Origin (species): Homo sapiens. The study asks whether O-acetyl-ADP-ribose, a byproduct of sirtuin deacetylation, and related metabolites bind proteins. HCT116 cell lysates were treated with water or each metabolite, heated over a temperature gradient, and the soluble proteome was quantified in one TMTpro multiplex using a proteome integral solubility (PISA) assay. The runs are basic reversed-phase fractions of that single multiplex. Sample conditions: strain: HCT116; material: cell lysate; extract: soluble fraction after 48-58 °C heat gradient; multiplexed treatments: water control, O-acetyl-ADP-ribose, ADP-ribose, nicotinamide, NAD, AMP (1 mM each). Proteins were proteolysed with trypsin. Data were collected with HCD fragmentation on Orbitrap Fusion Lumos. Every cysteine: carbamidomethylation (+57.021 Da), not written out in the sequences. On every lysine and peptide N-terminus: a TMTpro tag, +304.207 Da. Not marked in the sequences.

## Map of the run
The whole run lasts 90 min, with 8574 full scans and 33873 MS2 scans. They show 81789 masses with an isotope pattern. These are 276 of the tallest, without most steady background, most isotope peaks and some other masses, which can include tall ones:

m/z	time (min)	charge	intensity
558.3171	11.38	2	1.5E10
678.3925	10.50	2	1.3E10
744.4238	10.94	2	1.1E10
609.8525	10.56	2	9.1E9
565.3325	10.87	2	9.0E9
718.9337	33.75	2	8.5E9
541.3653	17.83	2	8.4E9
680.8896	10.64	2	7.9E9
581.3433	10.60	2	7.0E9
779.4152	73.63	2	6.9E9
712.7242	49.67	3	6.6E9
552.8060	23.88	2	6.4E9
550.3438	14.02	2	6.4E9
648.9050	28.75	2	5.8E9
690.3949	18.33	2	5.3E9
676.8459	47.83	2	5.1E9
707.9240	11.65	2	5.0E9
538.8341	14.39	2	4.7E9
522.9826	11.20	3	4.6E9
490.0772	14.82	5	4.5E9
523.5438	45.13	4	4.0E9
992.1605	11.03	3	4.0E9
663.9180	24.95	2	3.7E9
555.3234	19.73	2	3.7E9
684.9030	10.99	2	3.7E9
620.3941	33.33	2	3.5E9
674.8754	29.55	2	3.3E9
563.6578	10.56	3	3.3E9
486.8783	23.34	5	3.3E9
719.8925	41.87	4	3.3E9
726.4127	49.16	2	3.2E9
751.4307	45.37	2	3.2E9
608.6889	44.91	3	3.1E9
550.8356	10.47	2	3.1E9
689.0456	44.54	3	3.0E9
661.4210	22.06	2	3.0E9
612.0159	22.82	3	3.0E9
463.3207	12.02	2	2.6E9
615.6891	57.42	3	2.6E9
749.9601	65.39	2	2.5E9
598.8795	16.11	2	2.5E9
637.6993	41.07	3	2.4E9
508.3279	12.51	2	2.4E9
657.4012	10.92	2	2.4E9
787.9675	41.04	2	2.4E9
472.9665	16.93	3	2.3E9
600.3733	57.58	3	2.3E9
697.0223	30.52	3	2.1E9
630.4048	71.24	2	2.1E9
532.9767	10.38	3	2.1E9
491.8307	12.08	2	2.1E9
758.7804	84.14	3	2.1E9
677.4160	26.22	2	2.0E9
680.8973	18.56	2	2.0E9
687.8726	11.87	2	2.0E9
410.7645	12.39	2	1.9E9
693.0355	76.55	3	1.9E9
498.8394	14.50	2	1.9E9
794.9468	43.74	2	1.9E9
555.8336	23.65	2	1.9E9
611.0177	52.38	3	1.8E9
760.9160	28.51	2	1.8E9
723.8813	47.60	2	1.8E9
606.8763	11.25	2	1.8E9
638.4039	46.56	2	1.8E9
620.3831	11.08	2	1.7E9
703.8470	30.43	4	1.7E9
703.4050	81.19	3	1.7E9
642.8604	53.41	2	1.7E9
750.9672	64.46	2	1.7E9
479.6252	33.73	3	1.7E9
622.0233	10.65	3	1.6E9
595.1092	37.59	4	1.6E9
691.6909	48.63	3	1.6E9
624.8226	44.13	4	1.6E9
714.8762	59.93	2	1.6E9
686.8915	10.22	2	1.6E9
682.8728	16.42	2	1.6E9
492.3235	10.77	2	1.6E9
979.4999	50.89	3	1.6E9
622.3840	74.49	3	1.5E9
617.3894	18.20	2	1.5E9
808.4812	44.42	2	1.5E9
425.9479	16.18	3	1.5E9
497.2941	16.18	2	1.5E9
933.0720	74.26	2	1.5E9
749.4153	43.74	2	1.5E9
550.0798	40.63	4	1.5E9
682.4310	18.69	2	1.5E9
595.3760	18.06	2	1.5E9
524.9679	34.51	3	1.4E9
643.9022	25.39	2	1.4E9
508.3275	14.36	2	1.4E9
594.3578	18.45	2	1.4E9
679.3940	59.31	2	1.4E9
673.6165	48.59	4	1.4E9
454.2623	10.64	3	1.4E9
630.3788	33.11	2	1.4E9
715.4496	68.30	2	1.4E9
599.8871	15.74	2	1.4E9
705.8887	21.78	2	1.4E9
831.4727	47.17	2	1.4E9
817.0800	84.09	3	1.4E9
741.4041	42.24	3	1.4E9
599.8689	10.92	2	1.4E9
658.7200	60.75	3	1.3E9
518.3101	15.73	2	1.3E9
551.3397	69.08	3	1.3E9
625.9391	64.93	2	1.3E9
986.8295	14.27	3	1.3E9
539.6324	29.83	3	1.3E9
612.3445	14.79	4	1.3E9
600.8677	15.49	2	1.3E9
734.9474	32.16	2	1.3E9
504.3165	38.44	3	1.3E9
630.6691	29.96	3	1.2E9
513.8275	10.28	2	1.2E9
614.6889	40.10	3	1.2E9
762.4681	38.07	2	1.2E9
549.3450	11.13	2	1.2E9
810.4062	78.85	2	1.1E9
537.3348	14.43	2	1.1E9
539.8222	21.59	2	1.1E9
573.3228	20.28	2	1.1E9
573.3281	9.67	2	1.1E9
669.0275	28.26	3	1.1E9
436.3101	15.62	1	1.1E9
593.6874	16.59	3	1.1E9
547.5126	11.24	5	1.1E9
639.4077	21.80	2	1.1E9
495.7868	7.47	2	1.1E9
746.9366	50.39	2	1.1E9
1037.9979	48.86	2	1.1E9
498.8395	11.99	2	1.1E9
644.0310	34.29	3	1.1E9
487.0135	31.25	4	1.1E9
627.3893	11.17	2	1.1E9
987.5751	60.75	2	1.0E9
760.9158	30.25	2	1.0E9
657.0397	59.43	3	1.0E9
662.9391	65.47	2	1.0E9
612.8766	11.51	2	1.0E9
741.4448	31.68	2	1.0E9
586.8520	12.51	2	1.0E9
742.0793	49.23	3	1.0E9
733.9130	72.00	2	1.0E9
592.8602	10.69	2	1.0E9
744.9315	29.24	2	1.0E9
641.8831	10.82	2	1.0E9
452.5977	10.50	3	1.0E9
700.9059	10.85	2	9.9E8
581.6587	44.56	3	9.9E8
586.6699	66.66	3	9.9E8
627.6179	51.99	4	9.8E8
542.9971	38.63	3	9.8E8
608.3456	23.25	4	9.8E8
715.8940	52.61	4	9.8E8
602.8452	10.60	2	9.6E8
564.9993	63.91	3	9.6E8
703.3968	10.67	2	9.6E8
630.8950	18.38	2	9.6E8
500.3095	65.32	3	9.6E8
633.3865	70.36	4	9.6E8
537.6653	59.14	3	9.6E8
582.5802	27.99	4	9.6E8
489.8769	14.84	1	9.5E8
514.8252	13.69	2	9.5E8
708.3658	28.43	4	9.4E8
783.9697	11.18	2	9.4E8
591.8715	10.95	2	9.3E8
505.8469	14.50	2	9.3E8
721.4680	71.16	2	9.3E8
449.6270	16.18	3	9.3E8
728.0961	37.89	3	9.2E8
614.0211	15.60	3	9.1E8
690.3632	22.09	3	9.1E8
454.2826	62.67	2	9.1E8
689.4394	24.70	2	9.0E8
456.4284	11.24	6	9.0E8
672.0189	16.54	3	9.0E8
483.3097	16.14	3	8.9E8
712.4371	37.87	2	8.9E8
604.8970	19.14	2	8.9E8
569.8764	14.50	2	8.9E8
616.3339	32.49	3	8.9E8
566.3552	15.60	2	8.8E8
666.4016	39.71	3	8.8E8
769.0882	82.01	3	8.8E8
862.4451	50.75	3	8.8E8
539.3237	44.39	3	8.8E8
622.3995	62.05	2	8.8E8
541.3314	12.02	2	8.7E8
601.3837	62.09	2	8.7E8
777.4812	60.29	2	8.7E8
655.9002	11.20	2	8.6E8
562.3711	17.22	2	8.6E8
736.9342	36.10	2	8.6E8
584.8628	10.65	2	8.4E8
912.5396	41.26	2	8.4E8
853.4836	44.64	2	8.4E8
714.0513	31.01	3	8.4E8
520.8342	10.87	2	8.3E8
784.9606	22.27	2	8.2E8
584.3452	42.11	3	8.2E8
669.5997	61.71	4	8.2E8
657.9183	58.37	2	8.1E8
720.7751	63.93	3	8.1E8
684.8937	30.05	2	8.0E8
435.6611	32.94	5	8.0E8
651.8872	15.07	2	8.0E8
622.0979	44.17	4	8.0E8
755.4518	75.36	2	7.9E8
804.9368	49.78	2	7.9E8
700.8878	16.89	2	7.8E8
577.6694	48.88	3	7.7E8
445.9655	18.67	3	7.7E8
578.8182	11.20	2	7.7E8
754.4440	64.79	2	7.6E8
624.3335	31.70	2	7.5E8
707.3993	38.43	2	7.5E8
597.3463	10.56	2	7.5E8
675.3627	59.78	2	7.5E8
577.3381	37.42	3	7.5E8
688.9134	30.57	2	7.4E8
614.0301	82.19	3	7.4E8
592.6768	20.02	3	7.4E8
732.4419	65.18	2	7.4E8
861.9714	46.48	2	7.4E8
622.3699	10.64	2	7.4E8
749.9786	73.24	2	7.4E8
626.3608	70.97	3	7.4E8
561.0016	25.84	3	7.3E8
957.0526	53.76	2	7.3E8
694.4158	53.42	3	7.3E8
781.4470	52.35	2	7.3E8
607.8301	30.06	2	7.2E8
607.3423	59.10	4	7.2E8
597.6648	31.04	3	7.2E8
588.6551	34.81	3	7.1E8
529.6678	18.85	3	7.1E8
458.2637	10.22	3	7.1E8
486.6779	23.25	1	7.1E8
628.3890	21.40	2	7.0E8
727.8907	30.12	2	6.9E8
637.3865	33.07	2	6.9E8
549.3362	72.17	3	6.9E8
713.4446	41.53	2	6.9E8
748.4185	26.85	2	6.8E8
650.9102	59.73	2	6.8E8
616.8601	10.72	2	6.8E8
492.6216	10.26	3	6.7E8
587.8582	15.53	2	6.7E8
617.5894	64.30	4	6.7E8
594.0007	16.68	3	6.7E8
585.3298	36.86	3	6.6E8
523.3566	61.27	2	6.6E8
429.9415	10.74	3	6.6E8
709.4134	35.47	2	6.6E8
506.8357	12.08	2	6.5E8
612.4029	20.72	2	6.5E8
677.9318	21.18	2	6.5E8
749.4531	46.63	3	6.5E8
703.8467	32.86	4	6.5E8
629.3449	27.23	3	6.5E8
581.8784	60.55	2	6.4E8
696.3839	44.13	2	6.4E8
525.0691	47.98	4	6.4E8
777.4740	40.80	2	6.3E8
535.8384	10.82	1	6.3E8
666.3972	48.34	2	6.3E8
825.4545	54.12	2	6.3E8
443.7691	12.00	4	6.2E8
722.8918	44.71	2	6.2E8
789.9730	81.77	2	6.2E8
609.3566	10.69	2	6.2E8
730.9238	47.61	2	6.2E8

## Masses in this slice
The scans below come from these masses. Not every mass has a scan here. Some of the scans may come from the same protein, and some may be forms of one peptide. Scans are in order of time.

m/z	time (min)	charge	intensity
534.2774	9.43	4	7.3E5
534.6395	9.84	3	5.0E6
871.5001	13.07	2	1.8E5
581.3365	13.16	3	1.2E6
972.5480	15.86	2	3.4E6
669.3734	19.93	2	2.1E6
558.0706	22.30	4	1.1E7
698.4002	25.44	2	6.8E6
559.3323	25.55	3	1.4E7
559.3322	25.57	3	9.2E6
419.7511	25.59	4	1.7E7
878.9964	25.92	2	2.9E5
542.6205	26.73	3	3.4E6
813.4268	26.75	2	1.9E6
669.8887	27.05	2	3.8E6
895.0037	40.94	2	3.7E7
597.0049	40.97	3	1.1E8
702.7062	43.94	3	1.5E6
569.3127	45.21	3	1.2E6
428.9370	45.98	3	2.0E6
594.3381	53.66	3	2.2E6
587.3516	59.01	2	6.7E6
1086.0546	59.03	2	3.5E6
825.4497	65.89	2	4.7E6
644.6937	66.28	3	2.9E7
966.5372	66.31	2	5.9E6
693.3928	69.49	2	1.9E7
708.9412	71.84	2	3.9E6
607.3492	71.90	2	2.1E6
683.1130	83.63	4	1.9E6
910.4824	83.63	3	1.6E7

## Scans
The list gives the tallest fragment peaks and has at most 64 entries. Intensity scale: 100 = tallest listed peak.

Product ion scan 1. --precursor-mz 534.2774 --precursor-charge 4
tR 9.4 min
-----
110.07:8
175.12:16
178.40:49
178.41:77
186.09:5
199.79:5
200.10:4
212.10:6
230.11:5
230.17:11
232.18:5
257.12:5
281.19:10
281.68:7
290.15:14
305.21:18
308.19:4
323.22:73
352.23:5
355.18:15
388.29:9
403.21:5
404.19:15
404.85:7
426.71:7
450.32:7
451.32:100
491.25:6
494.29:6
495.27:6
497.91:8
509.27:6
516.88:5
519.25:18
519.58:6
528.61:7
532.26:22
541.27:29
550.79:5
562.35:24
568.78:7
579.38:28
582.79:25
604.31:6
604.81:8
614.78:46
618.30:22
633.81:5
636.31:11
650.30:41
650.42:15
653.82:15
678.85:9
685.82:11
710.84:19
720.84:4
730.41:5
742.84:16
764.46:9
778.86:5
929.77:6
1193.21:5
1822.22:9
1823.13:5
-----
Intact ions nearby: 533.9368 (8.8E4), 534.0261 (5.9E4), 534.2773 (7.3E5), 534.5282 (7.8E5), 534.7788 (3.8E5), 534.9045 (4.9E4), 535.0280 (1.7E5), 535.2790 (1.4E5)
What each peak is:
m/z 451.32: y1
m/z 579.38: y2
m/z 650.42: y3
m/z 764.46: y4
m/z 426.71: b4^2+
m/z 541.27: b6^2+
m/z 614.78: b7^2+
m/z 650.30: b8^2+
m/z 685.82: b9^2+
m/z 742.84: b10^2+
m/z 281.68: y2-NH3^2+
m/z 532.26: b6-H2O^2+
m/z 257.12: internal AAN
m/z 305.21: cleaved tag
Best hit: REM[+15.9949]DQTM[+15.9949]AANAQK
Certainty: 0.99
Protein: UMP-CMP kinase (CMPK1, P30085)

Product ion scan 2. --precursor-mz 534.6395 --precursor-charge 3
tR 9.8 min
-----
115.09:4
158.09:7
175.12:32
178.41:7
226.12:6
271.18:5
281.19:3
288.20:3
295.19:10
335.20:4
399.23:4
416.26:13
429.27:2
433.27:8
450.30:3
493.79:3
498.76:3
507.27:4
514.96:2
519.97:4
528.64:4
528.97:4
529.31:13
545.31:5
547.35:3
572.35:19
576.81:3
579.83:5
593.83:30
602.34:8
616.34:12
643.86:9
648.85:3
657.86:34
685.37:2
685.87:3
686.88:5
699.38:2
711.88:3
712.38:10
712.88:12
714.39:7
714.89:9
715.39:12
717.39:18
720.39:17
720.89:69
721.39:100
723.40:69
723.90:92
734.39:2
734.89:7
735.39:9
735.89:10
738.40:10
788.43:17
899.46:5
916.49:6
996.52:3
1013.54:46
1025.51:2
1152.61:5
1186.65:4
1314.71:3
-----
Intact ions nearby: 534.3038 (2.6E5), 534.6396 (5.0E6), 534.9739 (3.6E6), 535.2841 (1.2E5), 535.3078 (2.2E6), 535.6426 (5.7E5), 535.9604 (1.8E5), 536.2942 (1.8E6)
What each peak is:
m/z 175.12: y1
m/z 288.20: y2
m/z 416.26: y3
m/z 545.31: y4
m/z 616.34: y5
m/z 717.39: y6
m/z 788.43: y7
m/z 916.49: y8
m/z 1013.54: y9
m/z 507.27: y9^2+
m/z 433.27: b1
m/z 295.19: b2^2+
m/z 493.79: b6^2+
m/z 529.31: b7^2+
m/z 1186.65: b8
m/z 593.83: b8^2+
m/z 1314.71: b9
m/z 657.86: b9^2+
m/z 158.09: y1-NH3
m/z 271.18: y2-NH3
m/z 399.23: y3-NH3
m/z 699.38: y6-H2O
m/z 899.46: y8-NH3
m/z 996.52: y9-NH3
m/z 498.76: y9-NH3^2+
m/z 1152.61: y10-NH3
m/z 576.81: y10-NH3^2+
m/z 572.35: b2-NH3
m/z 335.20: b3-NH3^2+
m/z 648.85: b9-H2O^2+
m/z 528.64: precursor-H2O^3+
m/z 528.97: precursor-NH3^3+
m/z 226.12: internal PQ
Best hit: QRPQATAEQIR
Certainty: 0.99
Protein: Ubiquitin-associated protein 2-like (UBAP2L, Q14157)

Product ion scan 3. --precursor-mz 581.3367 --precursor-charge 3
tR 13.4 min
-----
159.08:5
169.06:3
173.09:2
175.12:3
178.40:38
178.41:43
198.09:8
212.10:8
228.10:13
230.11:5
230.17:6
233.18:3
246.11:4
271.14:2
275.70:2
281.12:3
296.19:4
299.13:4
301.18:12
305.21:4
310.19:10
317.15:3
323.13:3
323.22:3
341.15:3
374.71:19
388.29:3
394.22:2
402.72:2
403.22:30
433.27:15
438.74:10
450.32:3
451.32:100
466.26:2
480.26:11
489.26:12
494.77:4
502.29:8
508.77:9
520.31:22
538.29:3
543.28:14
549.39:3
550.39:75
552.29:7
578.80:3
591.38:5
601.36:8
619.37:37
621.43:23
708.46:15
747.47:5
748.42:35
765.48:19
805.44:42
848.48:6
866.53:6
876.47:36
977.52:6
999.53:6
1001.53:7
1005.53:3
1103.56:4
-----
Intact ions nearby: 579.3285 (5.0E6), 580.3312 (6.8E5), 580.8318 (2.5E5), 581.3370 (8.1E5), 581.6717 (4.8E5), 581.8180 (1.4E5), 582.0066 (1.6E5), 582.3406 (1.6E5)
What each peak is:
m/z 451.32: y1
m/z 550.39: y2
m/z 275.70: y2^2+
m/z 621.43: y3
m/z 708.46: y4
m/z 765.48: y5
m/z 866.53: y6
m/z 433.27: b1
m/z 520.31: b2
m/z 619.37: b3
m/z 748.42: b4
m/z 805.44: b5
m/z 876.47: b6
m/z 977.52: b7
m/z 747.47: y5-H2O
m/z 502.29: b2-H2O
m/z 601.36: b3-H2O
m/z 1103.56: b9-H2O
m/z 591.38: a3
m/z 848.48: a6
m/z 159.08: internal TG
m/z 173.09: internal AT
m/z 212.10: internal GAT-H2O
m/z 228.10: internal TGS-H2O
m/z 230.11: internal GAT
m/z 246.11: internal TGS
m/z 317.15: internal ATGS
m/z 305.21: cleaved tag
Best hit: QSVEGATGSAVK
Certainty: 0.99
Protein: Ubiquitin-associated protein 2-like (UBAP2L, Q14157)

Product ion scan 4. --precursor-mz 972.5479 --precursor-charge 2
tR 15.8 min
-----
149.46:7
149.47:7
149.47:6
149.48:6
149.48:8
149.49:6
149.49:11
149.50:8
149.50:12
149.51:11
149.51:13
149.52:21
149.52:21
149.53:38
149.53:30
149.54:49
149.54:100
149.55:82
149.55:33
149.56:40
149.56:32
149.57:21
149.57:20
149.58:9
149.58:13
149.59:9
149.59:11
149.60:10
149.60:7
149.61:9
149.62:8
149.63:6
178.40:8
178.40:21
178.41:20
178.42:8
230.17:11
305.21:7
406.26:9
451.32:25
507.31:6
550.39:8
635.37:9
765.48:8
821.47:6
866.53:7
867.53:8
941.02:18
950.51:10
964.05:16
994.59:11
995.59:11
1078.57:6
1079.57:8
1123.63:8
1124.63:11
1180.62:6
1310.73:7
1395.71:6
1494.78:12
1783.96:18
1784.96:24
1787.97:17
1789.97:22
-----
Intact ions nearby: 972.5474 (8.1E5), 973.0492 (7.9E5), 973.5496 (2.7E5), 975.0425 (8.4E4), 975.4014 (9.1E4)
Compared with scan 3, the neutral mass is about 202.09 Da heavier. The peaks in common include scan 3's y1, y2, y5 and y6. Moved by the same mass: that scan's b1 to 635.37 (b3 here), b3 to 821.47 (b5 here), b4 to 950.51 (b6 here), b6 to 1078.57 (b8 here).
What each peak is:
m/z 451.32: y1
m/z 550.39: y2
m/z 765.48: y5
m/z 866.53: y6
m/z 994.59: y8
m/z 1123.63: y9
m/z 406.26: b1
m/z 507.31: b2
m/z 635.37: b3
m/z 821.47: b5
m/z 950.51: b6
m/z 1078.57: b8
m/z 305.21: cleaved tag
m/z 995.59: y8 isotope
m/z 1079.57: b8 isotope
Best hit: TTQSVEGATGSAVK
Certainty: 0.90
Protein: Ubiquitin-associated protein 2-like (UBAP2L, Q14157)

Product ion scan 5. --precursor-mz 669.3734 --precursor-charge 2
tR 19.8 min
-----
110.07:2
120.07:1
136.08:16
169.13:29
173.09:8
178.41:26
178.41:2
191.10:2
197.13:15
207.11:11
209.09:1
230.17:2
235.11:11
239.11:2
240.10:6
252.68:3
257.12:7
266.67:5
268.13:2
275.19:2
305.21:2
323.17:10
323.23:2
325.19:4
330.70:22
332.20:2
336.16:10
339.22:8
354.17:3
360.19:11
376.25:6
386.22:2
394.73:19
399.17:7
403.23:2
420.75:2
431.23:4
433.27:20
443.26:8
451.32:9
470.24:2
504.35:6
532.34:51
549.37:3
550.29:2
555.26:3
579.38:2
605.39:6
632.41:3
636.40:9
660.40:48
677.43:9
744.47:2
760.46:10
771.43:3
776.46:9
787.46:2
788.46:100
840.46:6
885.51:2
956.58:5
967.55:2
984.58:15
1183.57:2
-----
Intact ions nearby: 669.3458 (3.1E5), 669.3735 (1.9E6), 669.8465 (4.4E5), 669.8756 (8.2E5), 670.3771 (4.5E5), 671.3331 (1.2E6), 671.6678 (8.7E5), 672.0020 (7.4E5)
What each peak is:
m/z 120.07: y1
m/z 191.10: y2
m/z 354.17: y3
m/z 550.29: y5
m/z 376.25: b1
m/z 433.27: b2
m/z 532.34: b3
m/z 660.40: b4
m/z 788.46: b5
m/z 885.51: b6
m/z 984.58: b7
m/z 173.09: y2-H2O
m/z 336.16: y3-H2O
m/z 771.43: b5-NH3
m/z 967.55: b7-NH3
m/z 504.35: a3
m/z 632.41: a4
m/z 760.46: a5
m/z 956.58: a7
m/z 169.13: internal PV-CO
m/z 197.13: internal PV
m/z 207.11: internal YA-CO
m/z 235.11: internal YA
m/z 257.12: internal QQ
m/z 325.19: internal QPV
m/z 360.19: internal PVY
m/z 431.23: internal PVYA
m/z 136.08: imm. Y
m/z 305.21: cleaved tag
Best hit: AGVQQPVYAT
Certainty: 0.99
Protein: Solute carrier family 2, facilitated glucose transporter member 1 (SLC2A1, P11166)

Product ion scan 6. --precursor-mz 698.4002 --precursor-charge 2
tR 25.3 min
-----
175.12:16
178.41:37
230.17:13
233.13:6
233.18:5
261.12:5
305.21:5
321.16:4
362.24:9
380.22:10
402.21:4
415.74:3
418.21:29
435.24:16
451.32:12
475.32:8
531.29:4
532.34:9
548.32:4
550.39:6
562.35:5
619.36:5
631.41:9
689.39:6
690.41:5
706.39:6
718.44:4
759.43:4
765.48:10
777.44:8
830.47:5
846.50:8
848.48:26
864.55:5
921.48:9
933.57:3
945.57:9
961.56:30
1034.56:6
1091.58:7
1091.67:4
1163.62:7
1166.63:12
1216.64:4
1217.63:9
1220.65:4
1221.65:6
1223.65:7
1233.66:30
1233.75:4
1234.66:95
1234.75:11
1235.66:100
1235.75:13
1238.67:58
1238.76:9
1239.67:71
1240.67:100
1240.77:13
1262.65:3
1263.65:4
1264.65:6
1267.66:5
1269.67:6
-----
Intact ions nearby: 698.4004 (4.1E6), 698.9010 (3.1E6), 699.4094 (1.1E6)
What each peak is:
m/z 175.12: y1
m/z 435.24: y3
m/z 548.32: y4
m/z 619.36: y5
m/z 706.39: y6
m/z 921.48: y8
m/z 1034.56: y9
m/z 362.24: b1
m/z 475.32: b2
m/z 562.35: b3
m/z 690.41: b4
m/z 777.44: b5
m/z 848.48: b6
m/z 961.56: b7
m/z 321.16: y2-NH3
m/z 418.21: y3-NH3
m/z 531.29: y4-NH3
m/z 759.43: b5-H2O
m/z 830.47: b6-H2O
m/z 933.57: a7
m/z 689.39: precursor-H2O^2+
m/z 305.21: cleaved tag
Best hit: GLSQSALPYR
Certainty: 0.99
Protein: Small ribosomal subunit protein uS15 (RPS13, P62277)

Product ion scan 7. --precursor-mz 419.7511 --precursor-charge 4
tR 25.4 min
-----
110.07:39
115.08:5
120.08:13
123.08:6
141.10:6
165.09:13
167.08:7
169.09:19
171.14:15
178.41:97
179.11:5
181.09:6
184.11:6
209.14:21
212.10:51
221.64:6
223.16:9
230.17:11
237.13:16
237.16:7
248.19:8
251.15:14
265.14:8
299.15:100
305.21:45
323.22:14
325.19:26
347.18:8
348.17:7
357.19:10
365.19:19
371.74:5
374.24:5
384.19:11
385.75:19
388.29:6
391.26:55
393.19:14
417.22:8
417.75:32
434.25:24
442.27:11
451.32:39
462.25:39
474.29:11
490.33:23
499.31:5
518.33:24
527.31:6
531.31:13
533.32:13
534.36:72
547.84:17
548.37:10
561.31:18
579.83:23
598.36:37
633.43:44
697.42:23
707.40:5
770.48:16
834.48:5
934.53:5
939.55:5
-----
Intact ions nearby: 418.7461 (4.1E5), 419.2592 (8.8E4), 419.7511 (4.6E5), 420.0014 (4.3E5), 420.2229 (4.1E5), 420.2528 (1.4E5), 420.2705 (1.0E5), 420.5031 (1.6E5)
What each peak is:
m/z 451.32: y1
m/z 598.36: y2
m/z 697.42: y3
m/z 834.48: y4
m/z 417.75: y4^2+
m/z 474.29: y5^2+
m/z 531.31: y6^2+
m/z 579.83: y7^2+
m/z 518.33: b2
m/z 534.36: y2-CH4SO
m/z 633.43: y3-CH4SO
m/z 770.48: y4-CH4SO
m/z 385.75: y4-CH4SO^2+
m/z 499.31: y6-CH4SO^2+
m/z 547.84: y7-CH4SO^2+
m/z 391.26: a1
m/z 490.33: a2
m/z 325.19: internal PNL
m/z 365.19: internal NLH
m/z 462.25: internal PNLH
m/z 561.31: internal PNLHV
m/z 110.07: imm. H
m/z 305.21: cleaved tag
Best hit: NVPNLHVM[+15.9949]K
Certainty: 0.99
Protein: Putative ribosomal protein eS10-like (RPS10P5, Q9NQ39) (or a close relative)

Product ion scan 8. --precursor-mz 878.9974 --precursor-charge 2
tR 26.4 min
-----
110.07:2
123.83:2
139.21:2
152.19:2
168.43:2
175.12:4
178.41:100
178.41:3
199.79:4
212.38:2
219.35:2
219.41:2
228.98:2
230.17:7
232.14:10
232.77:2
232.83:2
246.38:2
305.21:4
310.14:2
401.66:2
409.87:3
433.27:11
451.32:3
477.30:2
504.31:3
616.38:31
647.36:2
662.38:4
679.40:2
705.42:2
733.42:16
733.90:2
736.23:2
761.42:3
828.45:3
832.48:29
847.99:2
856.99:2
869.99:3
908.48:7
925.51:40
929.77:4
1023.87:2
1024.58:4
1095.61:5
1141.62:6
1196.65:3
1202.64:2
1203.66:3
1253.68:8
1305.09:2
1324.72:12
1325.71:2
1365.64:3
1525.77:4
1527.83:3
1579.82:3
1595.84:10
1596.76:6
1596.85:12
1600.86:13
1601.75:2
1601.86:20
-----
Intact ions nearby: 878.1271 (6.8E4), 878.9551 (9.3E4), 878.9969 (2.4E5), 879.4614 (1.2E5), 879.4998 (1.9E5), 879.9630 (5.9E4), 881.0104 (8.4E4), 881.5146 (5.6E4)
What each peak is:
m/z 175.12: y1
m/z 616.38: y5
m/z 828.45: y7
m/z 925.51: y8
m/z 1024.58: y9
m/z 1095.61: y10
m/z 1196.65: y11
m/z 1253.68: y12
m/z 1324.72: y13
m/z 433.27: b1
m/z 504.31: b2
m/z 662.38: b4
m/z 733.42: b5
m/z 832.48: b6
m/z 1141.62: b9
m/z 908.48: y8-NH3
m/z 705.42: a5
m/z 869.99: precursor-H2O^2+
m/z 310.14: internal PPD
m/z 305.21: cleaved tag
Best hit: QAGTAVPPDVQTLR
Certainty: 0.99
Protein: Coiled-coil domain-containing protein 22 (CCDC22, O60826)

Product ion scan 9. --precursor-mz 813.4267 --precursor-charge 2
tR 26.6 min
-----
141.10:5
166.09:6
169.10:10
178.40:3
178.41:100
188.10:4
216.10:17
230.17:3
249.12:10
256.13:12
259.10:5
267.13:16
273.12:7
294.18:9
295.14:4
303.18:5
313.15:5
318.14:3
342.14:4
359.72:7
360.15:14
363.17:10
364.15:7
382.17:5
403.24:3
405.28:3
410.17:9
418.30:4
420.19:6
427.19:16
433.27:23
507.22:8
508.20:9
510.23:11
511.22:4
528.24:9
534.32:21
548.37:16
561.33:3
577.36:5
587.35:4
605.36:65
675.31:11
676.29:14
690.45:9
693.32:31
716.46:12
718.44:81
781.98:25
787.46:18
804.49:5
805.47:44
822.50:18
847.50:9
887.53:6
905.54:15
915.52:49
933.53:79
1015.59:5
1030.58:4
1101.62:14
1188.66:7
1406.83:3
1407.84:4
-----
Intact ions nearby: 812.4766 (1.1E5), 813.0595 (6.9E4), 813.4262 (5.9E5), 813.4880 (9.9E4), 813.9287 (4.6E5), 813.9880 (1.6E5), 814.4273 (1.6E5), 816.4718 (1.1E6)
What each peak is:
m/z 166.09: y1
m/z 267.13: y2
m/z 693.32: y7
m/z 433.27: b1
m/z 534.32: b2
m/z 605.36: b3
m/z 718.44: b4
m/z 805.47: b5
m/z 933.53: b6
m/z 1030.58: b7
m/z 1101.62: b8
m/z 1188.66: b9
m/z 249.12: y2-H2O
m/z 363.17: y3-H2O
m/z 364.15: y3-NH3
m/z 420.19: y4-H2O
m/z 507.22: y5-H2O
m/z 508.20: y5-NH3
m/z 675.31: y7-H2O
m/z 676.29: y7-NH3
m/z 587.35: b3-H2O
m/z 787.46: b5-H2O
m/z 915.52: b6-H2O
m/z 405.28: a1
m/z 577.36: a3
m/z 690.45: a4
m/z 905.54: a6
m/z 141.10: internal PA-CO
m/z 169.10: internal PA
m/z 188.10: internal SQ-CO
m/z 216.10: internal SQ
m/z 256.13: internal PAS
m/z 259.10: internal SGN
m/z 273.12: internal GNT
m/z 295.14: internal SQP-H2O
m/z 313.15: internal SQP
m/z 360.15: internal SGNT
m/z 427.19: internal PASGN
m/z 528.24: internal PASGNT
Best hit: QTAISQPASGNTF
Certainty: 0.99
Protein: Ubiquitin-associated protein 2-like (UBAP2L, Q14157)

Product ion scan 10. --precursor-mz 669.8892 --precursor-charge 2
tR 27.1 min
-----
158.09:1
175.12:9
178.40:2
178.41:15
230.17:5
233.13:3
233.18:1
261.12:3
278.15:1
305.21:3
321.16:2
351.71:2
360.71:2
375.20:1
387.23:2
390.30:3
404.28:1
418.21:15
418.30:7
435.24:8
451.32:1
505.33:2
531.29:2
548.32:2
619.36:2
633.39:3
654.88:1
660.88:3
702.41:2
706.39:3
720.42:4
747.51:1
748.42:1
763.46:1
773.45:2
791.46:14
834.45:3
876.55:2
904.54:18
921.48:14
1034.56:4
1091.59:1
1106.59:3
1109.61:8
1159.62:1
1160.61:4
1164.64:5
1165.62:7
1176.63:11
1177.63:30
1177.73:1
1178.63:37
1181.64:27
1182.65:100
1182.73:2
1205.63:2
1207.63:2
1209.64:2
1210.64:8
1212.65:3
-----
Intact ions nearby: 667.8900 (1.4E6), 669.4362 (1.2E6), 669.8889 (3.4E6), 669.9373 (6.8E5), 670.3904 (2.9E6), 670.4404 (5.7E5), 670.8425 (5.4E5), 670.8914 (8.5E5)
Compared with scan 6, the neutral mass is about 57.02 Da lighter. The peaks in common include that scan's y1, y3, y4, y5, y6 and y8. Shifted by that mass: that scan's b2 to 418.30 (b1 here), b3 to 505.33 (b2 here), b4 to 633.39 (b3 here), b5 to 720.42 (b4 here), b6 to 791.46 (b5 here).
What each peak is:
m/z 175.12: y1
m/z 435.24: y3
m/z 548.32: y4
m/z 619.36: y5
m/z 706.39: y6
m/z 834.45: y7
m/z 921.48: y8
m/z 418.30: b1
m/z 505.33: b2
m/z 633.39: b3
m/z 720.42: b4
m/z 791.46: b5
m/z 904.54: b6
m/z 158.09: y1-NH3
m/z 321.16: y2-NH3
m/z 418.21: y3-NH3
m/z 531.29: y4-NH3
m/z 702.41: b4-H2O
m/z 773.45: b5-H2O
m/z 390.30: a1
m/z 763.46: a5
m/z 876.55: a6
m/z 660.88: precursor-H2O^2+
m/z 305.21: cleaved tag
Best hit: LSQSALPYR
Certainty: 0.99
Protein: Small ribosomal subunit protein uS15 (RPS13, P62277)

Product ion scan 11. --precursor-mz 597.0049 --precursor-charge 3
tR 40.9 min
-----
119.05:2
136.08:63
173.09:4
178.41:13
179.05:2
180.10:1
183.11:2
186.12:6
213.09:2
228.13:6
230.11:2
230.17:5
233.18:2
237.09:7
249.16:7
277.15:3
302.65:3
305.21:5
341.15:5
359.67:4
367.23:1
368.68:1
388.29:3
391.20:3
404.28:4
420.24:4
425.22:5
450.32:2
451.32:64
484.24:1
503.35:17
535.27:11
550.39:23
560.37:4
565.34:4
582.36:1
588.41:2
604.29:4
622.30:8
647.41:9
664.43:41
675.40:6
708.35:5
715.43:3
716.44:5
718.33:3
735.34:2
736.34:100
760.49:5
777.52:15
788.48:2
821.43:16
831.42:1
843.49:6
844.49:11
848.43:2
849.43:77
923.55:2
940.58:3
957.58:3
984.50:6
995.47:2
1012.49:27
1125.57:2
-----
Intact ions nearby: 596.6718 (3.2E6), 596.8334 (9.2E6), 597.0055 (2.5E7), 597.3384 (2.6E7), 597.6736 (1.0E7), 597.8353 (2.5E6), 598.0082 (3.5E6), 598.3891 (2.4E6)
What each peak is:
m/z 451.32: y1
m/z 550.39: y2
m/z 664.43: y3
m/z 777.52: y4
m/z 940.58: y5
m/z 420.24: b1
m/z 535.27: b2
m/z 622.30: b3
m/z 736.34: b4
m/z 849.43: b5
m/z 1012.49: b6
m/z 1125.57: b7
m/z 647.41: y3-NH3
m/z 760.49: y4-NH3
m/z 923.55: y5-NH3
m/z 604.29: b3-H2O
m/z 718.33: b4-H2O
m/z 831.42: b5-H2O
m/z 995.47: b6-NH3
m/z 708.35: a4
m/z 821.43: a5
m/z 984.50: a6
m/z 228.13: internal NL
m/z 249.16: internal LY-CO
m/z 277.15: internal LY
m/z 391.20: internal NLY
m/z 136.08: imm. Y
m/z 305.21: cleaved tag
Best hit: DDSNLYINVK
Certainty: 0.99
Protein: C-1-tetrahydrofolate synthase, cytoplasmic (MTHFD1, P11586)

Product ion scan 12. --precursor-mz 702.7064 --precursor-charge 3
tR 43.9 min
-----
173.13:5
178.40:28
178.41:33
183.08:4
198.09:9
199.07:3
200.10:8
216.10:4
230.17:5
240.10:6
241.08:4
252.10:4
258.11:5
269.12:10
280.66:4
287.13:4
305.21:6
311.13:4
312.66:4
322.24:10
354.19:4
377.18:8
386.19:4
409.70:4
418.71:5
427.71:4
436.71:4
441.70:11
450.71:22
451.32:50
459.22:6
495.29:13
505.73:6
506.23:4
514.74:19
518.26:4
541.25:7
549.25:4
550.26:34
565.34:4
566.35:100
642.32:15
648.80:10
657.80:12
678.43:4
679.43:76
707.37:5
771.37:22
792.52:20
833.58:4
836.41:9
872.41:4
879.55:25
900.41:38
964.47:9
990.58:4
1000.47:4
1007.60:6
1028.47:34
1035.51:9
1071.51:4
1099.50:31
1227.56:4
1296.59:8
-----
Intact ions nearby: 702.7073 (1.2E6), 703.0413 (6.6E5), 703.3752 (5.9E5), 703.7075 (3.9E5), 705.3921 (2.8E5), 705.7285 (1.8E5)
What each peak is:
m/z 451.32: y1
m/z 566.35: y2
m/z 679.43: y3
m/z 792.52: y4
m/z 879.55: y5
m/z 1007.60: y6
m/z 495.29: b1
m/z 642.32: b2
m/z 771.37: b3
m/z 900.41: b4
m/z 1028.47: b5
m/z 1099.50: b6
m/z 1227.56: b7
m/z 990.58: y6-NH3
m/z 707.37: b3-CH4SO
m/z 836.41: b4-CH4SO
m/z 964.47: b5-CH4SO
m/z 1035.51: b6-CH4SO
m/z 1296.59: b8-H2O
m/z 872.41: a4
m/z 1000.47: a5
m/z 1071.51: a6
m/z 198.09: internal QS-H2O
m/z 200.10: internal QA
m/z 216.10: internal QS
m/z 240.10: internal EQ-H2O
m/z 258.11: internal EQ
m/z 269.12: internal AQS-H2O
m/z 287.13: internal AQS
m/z 305.21: cleaved tag
Best hit: W[+3.9949]M[+15.9949]EEQAQSLIDK
Certainty: 0.90
Protein: U1 small nuclear ribonucleoprotein C (SNRPC, P09234)

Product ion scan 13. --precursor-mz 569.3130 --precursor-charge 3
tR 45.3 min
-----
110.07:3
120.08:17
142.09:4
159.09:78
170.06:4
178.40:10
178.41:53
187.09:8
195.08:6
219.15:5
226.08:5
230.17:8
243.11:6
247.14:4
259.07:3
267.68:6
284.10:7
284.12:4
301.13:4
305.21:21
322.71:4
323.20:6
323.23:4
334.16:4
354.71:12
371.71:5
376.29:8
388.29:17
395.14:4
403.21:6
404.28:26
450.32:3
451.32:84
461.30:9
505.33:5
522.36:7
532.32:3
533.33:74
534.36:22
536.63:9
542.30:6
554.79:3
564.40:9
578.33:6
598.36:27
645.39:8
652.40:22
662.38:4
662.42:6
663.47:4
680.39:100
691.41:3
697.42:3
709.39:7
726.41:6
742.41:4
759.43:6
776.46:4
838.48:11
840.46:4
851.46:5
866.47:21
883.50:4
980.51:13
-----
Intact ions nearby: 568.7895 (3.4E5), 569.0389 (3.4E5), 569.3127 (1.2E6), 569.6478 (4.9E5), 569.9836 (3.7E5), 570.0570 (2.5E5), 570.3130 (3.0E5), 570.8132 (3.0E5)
What each peak is:
m/z 451.32: y1
m/z 598.36: y2
m/z 726.41: y3
m/z 840.46: y4
m/z 404.28: b1
m/z 533.33: b2
m/z 680.39: b3
m/z 866.47: b4
m/z 980.51: b5
m/z 534.36: y2-CH4SO
m/z 662.42: y3-CH4SO
m/z 709.39: y3-NH3
m/z 776.46: y4-CH4SO
m/z 662.38: b3-H2O
m/z 376.29: a1
m/z 505.33: a2
m/z 652.40: a3
m/z 838.48: a4
m/z 243.11: internal NQ
m/z 301.13: internal WN
m/z 334.16: internal FW
m/z 120.08: imm. F
m/z 159.09: imm. W
m/z 305.21: cleaved tag
Best hit: VEFWNQM[+15.9949]K
Certainty: 0.99
Protein: Transmembrane protein 101 (TMEM101, Q96IK0)

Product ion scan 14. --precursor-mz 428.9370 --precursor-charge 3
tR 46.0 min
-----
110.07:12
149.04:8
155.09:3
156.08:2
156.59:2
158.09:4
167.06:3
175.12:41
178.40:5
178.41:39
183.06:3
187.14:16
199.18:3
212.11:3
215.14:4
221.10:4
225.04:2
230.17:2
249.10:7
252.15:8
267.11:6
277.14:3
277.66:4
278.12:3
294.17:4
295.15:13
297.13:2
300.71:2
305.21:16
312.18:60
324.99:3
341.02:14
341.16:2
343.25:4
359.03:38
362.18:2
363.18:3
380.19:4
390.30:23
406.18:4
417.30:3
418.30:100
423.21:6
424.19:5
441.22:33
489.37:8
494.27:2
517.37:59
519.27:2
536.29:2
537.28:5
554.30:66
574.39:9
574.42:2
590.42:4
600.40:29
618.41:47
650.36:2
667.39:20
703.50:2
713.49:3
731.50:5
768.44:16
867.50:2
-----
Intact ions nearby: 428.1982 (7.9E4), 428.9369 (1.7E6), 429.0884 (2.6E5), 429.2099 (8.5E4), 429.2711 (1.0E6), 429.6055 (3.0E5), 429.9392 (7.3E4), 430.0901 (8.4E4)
What each peak is:
m/z 175.12: y1
m/z 312.18: y2
m/z 156.59: y2^2+
m/z 441.22: y3
m/z 554.30: y4
m/z 277.66: y4^2+
m/z 667.39: y5
m/z 768.44: y6
m/z 867.50: y7
m/z 418.30: b1
m/z 517.37: b2
m/z 618.41: b3
m/z 731.50: b4
m/z 158.09: y1-NH3
m/z 294.17: y2-H2O
m/z 295.15: y2-NH3
m/z 423.21: y3-H2O
m/z 424.19: y3-NH3
m/z 212.11: y3-H2O^2+
m/z 536.29: y4-H2O
m/z 537.28: y4-NH3
m/z 650.36: y5-NH3
m/z 600.40: b3-H2O
m/z 713.49: b4-H2O
m/z 390.30: a1
m/z 489.37: a2
m/z 590.42: a3
m/z 703.50: a4
m/z 187.14: internal TI-CO
m/z 215.14: internal TI
m/z 249.10: internal EH-H2O
m/z 267.11: internal EH
m/z 362.18: internal LEH-H2O
m/z 380.19: internal LEH
m/z 110.07: imm. H
m/z 305.21: cleaved tag
Best hit: LVTILEHR
Certainty: 0.99
Protein: DNA repair protein XRCC2 (XRCC2, O43543)

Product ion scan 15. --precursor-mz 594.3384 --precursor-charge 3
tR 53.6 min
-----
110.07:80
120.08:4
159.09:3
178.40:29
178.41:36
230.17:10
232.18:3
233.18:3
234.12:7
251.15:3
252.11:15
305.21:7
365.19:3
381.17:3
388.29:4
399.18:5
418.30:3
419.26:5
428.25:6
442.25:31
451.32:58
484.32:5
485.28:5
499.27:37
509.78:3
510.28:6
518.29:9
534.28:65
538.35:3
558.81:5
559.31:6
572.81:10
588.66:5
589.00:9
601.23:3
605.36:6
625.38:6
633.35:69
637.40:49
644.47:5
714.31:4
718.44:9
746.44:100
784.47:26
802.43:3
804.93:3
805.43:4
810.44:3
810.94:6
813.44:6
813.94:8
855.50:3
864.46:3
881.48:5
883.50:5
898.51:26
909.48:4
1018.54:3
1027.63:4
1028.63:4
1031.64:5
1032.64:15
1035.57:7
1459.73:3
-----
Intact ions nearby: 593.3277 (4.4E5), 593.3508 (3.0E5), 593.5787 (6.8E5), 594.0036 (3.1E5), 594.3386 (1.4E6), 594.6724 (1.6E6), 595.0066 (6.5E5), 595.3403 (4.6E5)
What each peak is:
m/z 451.32: y1
m/z 637.40: y2
m/z 784.47: y3
m/z 898.51: y4
m/z 1035.57: y5
m/z 518.29: y5^2+
m/z 419.26: b1
m/z 534.28: b2
m/z 633.35: b3
m/z 746.44: b4
m/z 883.50: b5
m/z 442.25: b5^2+
m/z 499.27: b6^2+
m/z 572.81: b7^2+
m/z 881.48: y4-NH3
m/z 1018.54: y5-NH3
m/z 509.78: y5-NH3^2+
m/z 605.36: a3
m/z 718.44: a4
m/z 855.50: a5
m/z 588.66: precursor-NH3^3+
m/z 251.15: internal LH
m/z 252.11: internal HN
m/z 365.19: internal LHN
m/z 399.18: internal HNF
m/z 110.07: imm. H
m/z 120.08: imm. F
m/z 159.09: imm. W
m/z 305.21: cleaved tag
m/z 589.00: precursor-NH3^3+ isotope
Best hit: NDVLHNFWK
Certainty: 0.99
Protein: TATA box-binding protein-associated factor RNA polymerase I subunit B (TAF1B, Q53T94)

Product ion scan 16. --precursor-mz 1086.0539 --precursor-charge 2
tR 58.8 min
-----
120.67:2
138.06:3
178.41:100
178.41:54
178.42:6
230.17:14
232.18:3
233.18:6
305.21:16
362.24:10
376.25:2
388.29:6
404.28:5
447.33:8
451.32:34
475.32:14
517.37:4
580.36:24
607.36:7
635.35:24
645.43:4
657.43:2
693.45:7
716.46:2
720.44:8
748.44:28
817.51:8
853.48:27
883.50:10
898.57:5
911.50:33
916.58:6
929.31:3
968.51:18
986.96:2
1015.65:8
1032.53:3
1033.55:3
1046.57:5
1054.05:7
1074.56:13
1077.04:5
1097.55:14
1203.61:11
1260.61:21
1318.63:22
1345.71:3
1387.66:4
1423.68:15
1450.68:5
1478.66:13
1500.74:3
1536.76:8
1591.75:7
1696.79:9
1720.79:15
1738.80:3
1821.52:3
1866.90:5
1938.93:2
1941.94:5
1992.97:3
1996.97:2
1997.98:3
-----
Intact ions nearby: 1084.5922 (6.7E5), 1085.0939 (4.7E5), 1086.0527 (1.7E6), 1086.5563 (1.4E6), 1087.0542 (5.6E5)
What each peak is:
m/z 451.32: y1
m/z 580.36: y2
m/z 693.45: y3
m/z 853.48: y4
m/z 968.51: y5
m/z 1097.55: y6
m/z 1260.61: y7
m/z 1423.68: y8
m/z 1536.76: y9
m/z 1696.79: y10
m/z 362.24: b1
m/z 475.32: b2
m/z 635.35: b3
m/z 748.44: b4
m/z 911.50: b5
m/z 1074.56: b6
m/z 1203.61: b7
m/z 1318.63: b8
m/z 1478.66: b9
m/z 1591.75: b10
m/z 1720.79: b11
m/z 447.33: a2
m/z 607.36: a3
m/z 720.44: a4
m/z 883.50: a5
m/z 1046.57: a6
m/z 1450.68: a9
m/z 1077.04: precursor-H2O^2+
m/z 305.21: cleaved tag
Best hit: GLCLYYEDCIEK
Certainty: 0.99
Protein: DnaJ homolog subfamily C member 7 (DNAJC7, Q99615)

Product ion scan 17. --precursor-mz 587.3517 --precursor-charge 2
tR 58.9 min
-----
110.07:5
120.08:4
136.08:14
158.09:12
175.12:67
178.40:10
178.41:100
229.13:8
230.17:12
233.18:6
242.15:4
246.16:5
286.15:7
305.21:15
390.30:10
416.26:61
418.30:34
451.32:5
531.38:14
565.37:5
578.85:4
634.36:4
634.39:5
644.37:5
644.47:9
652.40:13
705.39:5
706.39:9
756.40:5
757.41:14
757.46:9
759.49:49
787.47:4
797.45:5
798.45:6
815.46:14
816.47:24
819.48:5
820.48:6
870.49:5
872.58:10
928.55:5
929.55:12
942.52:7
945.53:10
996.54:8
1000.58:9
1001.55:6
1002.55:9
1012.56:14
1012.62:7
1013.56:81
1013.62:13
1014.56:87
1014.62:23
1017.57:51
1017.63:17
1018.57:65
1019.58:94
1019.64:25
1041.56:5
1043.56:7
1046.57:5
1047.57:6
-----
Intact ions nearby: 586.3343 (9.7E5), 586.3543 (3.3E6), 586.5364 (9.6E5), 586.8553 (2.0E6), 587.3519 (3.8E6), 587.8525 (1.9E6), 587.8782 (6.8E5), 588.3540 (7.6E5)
What each peak is:
m/z 175.12: y1
m/z 246.16: y2
m/z 756.40: y6
m/z 418.30: b1
m/z 565.37: b2
m/z 652.40: b3
m/z 815.46: b4
m/z 928.55: b5
m/z 158.09: y1-NH3
m/z 229.13: y2-NH3
m/z 634.39: b3-H2O
m/z 797.45: b4-H2O
m/z 390.30: a1
m/z 787.47: a4
m/z 120.08: imm. F
m/z 136.08: imm. Y
m/z 305.21: cleaved tag
Best hit: IFSYIAR
Certainty: 0.99
Protein: Carboxyl-terminal PDZ ligand of neuronal nitric oxide synthase protein (NOS1AP, O75052)

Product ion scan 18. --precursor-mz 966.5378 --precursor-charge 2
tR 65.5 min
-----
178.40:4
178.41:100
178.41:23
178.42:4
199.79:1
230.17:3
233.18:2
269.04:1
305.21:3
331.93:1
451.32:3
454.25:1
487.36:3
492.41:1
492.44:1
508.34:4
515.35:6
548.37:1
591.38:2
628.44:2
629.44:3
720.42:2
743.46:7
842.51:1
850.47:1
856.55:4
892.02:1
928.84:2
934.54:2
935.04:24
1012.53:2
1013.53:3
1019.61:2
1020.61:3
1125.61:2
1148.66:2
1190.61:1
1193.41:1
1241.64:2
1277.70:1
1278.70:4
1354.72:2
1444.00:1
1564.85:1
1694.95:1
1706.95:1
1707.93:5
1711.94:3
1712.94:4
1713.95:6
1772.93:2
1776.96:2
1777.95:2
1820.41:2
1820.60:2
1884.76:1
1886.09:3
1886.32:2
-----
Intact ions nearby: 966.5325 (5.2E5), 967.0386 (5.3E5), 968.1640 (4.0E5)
What each peak is:
m/z 451.32: y1
m/z 508.34: y2
m/z 515.35: b2
m/z 628.44: b3
m/z 743.46: b4
m/z 856.55: b5
m/z 1019.61: b6
m/z 1148.66: b7
m/z 1277.70: b8
m/z 591.38: y3-CH4SO
m/z 720.42: y4-CH4SO
m/z 1012.53: y6-CH4SO
m/z 1125.61: y7-CH4SO
m/z 487.36: a2
m/z 934.54: precursor-CH4SO^2+
m/z 305.21: cleaved tag
m/z 1013.53: y6-CH4SO isotope
Best hit: PIIDLYEEM[+15.9949]GK
Certainty: 0.90
Protein: UMP-CMP kinase (CMPK1, P30085)

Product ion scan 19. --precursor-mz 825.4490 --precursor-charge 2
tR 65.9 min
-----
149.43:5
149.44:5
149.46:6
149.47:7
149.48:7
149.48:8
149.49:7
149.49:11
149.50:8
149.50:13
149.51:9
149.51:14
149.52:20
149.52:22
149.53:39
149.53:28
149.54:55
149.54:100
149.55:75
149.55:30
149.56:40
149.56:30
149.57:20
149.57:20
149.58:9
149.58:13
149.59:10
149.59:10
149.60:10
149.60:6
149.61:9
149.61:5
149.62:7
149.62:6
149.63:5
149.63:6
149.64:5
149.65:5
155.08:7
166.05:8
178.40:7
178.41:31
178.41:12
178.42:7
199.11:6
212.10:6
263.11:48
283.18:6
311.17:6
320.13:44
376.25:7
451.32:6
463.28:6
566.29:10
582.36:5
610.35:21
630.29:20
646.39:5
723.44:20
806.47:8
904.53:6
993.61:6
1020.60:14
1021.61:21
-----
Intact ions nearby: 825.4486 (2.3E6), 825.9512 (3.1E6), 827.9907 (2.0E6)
What each peak is:
m/z 166.05: y1
m/z 263.11: y2
m/z 320.13: y3
m/z 630.29: y7
m/z 376.25: b1
m/z 463.28: b2
m/z 610.35: b3
m/z 723.44: b4
m/z 1020.60: b7
m/z 199.11: y2-CH4SO
m/z 566.29: y7-CH4SO
m/z 806.47: b5-H2O
m/z 582.36: a3
Best hit: ASFITPVPGGVGPM[+15.9949]
Certainty: 0.98
Protein: C-1-tetrahydrofolate synthase, cytoplasmic (MTHFD1, P11586)

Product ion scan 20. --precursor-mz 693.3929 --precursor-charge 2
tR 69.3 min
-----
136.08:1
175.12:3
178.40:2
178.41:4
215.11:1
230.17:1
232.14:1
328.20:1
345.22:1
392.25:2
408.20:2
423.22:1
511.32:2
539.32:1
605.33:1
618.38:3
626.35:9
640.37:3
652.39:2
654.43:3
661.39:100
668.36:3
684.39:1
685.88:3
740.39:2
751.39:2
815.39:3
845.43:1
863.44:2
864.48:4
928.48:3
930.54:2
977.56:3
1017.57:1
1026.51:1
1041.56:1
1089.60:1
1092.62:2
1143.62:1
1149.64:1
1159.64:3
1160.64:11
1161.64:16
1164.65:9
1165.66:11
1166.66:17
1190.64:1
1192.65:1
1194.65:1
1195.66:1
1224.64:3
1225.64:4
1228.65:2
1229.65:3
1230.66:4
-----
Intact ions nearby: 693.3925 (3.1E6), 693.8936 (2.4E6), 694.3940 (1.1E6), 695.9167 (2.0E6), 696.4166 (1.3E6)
What each peak is:
m/z 175.12: y1
m/z 232.14: y2
m/z 345.22: y3
m/z 392.25: b1
m/z 539.32: b2
m/z 668.36: b3
m/z 815.39: b4
m/z 928.48: b5
m/z 1041.56: b6
m/z 215.11: y2-NH3
m/z 328.20: y3-NH3
m/z 654.43: y6-CH4SO
m/z 930.54: y8-CH4SO
m/z 751.39: b4-CH4SO
m/z 864.48: b5-CH4SO
m/z 977.56: b6-CH4SO
m/z 511.32: a2
m/z 640.37: a3
m/z 661.39: precursor-CH4SO^2+
m/z 684.39: precursor-H2O^2+
Best hit: SFEM[+15.9949]LILGR
Certainty: 0.90
Protein: Solute carrier family 2, facilitated glucose transporter member 1 (SLC2A1, P11166)

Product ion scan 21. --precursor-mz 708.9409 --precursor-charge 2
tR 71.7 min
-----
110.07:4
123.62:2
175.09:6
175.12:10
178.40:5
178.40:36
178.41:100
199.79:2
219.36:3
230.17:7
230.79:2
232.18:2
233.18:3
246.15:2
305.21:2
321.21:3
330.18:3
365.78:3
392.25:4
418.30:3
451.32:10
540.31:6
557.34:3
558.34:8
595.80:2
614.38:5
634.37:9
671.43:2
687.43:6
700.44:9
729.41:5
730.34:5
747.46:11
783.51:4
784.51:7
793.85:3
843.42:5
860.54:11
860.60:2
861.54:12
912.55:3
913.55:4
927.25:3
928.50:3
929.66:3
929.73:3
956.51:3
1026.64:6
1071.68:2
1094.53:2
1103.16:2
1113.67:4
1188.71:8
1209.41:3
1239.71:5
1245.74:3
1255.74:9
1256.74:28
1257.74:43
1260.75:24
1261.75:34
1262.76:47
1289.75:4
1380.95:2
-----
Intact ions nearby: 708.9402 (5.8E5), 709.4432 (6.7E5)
What each peak is:
m/z 175.12: y1
m/z 246.15: y2
m/z 557.34: y5
m/z 783.51: y7
m/z 912.55: y8
m/z 392.25: b1
m/z 634.37: b3
m/z 747.46: b4
m/z 860.54: b5
m/z 330.18: y3-NH3
m/z 540.31: y5-NH3
m/z 305.21: cleaved tag
m/z 861.54: b5 isotope
Best hit: SLELIPLTAR
Certainty: 0.90
Protein: Ral GTPase-activating protein subunit alpha-2 (RALGAPA2, Q2PPJ7)

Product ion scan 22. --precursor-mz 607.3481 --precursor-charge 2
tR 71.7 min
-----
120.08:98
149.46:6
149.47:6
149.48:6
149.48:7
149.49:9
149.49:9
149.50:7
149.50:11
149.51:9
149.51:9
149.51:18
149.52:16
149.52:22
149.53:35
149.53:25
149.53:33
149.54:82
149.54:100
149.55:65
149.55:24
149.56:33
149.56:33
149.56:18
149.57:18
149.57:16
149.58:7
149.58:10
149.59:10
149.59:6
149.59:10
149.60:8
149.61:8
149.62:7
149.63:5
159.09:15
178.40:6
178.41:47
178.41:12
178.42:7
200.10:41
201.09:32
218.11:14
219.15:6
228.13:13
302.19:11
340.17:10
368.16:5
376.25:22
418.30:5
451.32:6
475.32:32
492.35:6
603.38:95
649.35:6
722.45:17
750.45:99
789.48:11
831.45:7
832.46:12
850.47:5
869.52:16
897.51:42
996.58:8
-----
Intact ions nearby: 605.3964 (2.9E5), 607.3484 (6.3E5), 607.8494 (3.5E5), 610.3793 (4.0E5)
What each peak is:
m/z 218.11: y2
m/z 376.25: b1
m/z 475.32: b2
m/z 603.38: b3
m/z 750.45: b4
m/z 897.51: b5
m/z 996.58: b6
m/z 200.10: y2-H2O
m/z 201.09: y2-NH3
m/z 722.45: a4
m/z 869.52: a5
m/z 120.08: imm. F
Best hit: AVQFFVQA
Certainty: 0.99
Protein: DnaJ homolog subfamily C member 7 (DNAJC7, Q99615)

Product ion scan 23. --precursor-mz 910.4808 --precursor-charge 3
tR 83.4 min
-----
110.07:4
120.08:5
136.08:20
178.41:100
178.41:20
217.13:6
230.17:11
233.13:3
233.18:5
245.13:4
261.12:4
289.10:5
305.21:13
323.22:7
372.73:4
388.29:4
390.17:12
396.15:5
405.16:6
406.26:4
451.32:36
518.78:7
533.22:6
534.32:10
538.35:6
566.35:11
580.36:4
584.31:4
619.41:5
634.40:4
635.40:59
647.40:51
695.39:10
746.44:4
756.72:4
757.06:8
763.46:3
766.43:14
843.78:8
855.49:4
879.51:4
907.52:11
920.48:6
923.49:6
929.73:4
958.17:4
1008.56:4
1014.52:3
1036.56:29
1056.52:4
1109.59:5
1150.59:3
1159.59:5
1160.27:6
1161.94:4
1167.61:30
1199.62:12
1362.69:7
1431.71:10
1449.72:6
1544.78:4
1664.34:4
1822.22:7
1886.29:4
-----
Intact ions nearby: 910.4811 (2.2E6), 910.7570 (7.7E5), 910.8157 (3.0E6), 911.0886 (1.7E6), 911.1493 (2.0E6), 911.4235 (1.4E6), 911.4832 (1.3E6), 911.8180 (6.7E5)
What each peak is:
m/z 451.32: y1
m/z 538.35: y2
m/z 635.40: y3
m/z 763.46: y4
m/z 923.49: y5
m/z 1167.61: y7
m/z 584.31: y7^2+
m/z 406.26: b1
m/z 534.32: b2
m/z 647.40: b3
m/z 907.52: b5
m/z 1036.56: b6
m/z 1199.62: b7
m/z 1362.69: b8
m/z 1449.72: b9
m/z 746.44: y4-NH3
m/z 1150.59: y7-NH3
m/z 1431.71: b9-H2O
m/z 1544.78: b10-H2O
m/z 619.41: a3
m/z 217.13: internal PF-CO
m/z 233.13: internal PY-CO
m/z 245.13: internal PF
m/z 261.12: internal PY
m/z 289.10: internal CQ
m/z 390.17: internal PYE
m/z 405.16: internal PFC
m/z 533.22: internal PFCQ
m/z 120.08: imm. F
m/z 136.08: imm. Y
m/z 305.21: cleaved tag
Best hit: TQLPYEYYSLPFCQPSK
Certainty: 0.99
Protein: Transmembrane 9 superfamily member 4 (TM9SF4, Q92544)

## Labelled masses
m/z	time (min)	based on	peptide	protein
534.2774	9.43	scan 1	REM[+15.9949]DQTM[+15.9949]AANAQK	CMPK1
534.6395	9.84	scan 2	QRPQATAEQIR	UBAP2L
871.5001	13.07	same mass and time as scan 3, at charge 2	QSVEGATGSAVK	UBAP2L
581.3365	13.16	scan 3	QSVEGATGSAVK	UBAP2L
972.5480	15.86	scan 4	TTQSVEGATGSAVK	UBAP2L
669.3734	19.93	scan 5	AGVQQPVYAT	SLC2A1
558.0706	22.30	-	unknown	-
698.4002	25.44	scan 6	GLSQSALPYR	RPS13
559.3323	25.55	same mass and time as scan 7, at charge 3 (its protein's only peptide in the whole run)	NVPNLHVM[+15.9949]K	RPS10P5 (or a close relative) (rests on one peptide)
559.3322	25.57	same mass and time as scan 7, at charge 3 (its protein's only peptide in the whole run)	NVPNLHVM[+15.9949]K	RPS10P5 (or a close relative) (rests on one peptide)
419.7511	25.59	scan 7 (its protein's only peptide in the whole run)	NVPNLHVM[+15.9949]K	RPS10P5 (or a close relative) (rests on one peptide)
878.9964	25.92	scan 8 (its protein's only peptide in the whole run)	QAGTAVPPDVQTLR	CCDC22 (rests on one peptide)
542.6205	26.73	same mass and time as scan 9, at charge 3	QTAISQPASGNTF	UBAP2L
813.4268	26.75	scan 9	QTAISQPASGNTF	UBAP2L
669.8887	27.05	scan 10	LSQSALPYR	RPS13
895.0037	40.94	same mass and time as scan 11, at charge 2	DDSNLYINVK	MTHFD1
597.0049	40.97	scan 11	DDSNLYINVK	MTHFD1
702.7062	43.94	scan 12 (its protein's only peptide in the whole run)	W[+3.9949]M[+15.9949]EEQAQSLIDK	SNRPC (rests on one peptide)
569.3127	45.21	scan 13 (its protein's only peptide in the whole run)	VEFWNQM[+15.9949]K	TMEM101 (rests on one peptide)
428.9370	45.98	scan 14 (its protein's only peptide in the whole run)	LVTILEHR	XRCC2 (rests on one peptide)
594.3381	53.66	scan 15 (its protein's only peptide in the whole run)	NDVLHNFWK	TAF1B (rests on one peptide)
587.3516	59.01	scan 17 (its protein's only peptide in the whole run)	IFSYIAR	NOS1AP (rests on one peptide)
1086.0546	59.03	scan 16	GLCLYYEDCIEK	DNAJC7
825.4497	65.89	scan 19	ASFITPVPGGVGPM[+15.9949]	MTHFD1
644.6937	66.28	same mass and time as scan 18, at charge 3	PIIDLYEEM[+15.9949]GK	CMPK1
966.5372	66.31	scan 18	PIIDLYEEM[+15.9949]GK	CMPK1
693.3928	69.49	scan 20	SFEM[+15.9949]LILGR	SLC2A1
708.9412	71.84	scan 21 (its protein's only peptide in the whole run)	SLELIPLTAR	RALGAPA2 (rests on one peptide)
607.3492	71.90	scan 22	AVQFFVQA	DNAJC7
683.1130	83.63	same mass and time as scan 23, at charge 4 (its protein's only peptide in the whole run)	TQLPYEYYSLPFCQPSK	TM9SF4 (rests on one peptide)
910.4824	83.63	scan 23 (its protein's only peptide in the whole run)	TQLPYEYYSLPFCQPSK	TM9SF4 (rests on one peptide)

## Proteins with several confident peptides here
- Scans 1 and 18: 2 peptides of UMP-CMP kinase (CMPK1, P30085). These scans cover residues 74-86 and 161-171 of its 196 residues.
- Scans 2, 3, 4 and 9: 4 peptides of Ubiquitin-associated protein 2-like (UBAP2L, Q14157). These scans cover residues 27-37, 321-333 and 631-644 of its 1087 residues.
- Scans 5 and 20: 2 peptides of Solute carrier family 2, facilitated glucose transporter member 1 (SLC2A1, P11166). These scans cover residues 118-126 and 301-310 of its 492 residues.
- Scans 6 and 10: 2 peptides of Small ribosomal subunit protein uS15 (RPS13, P62277). These scans cover residues 10-19 of its 151 residues.
- Scans 11 and 19: 2 peptides of C-1-tetrahydrofolate synthase, cytoplasmic (MTHFD1, P11586). These scans cover residues 47-56 and 265-278 of its 935 residues.
- Scans 16 and 22: 2 peptides of DnaJ homolog subfamily C member 7 (DNAJC7, Q99615). These scans cover residues 217-236 of its 494 residues.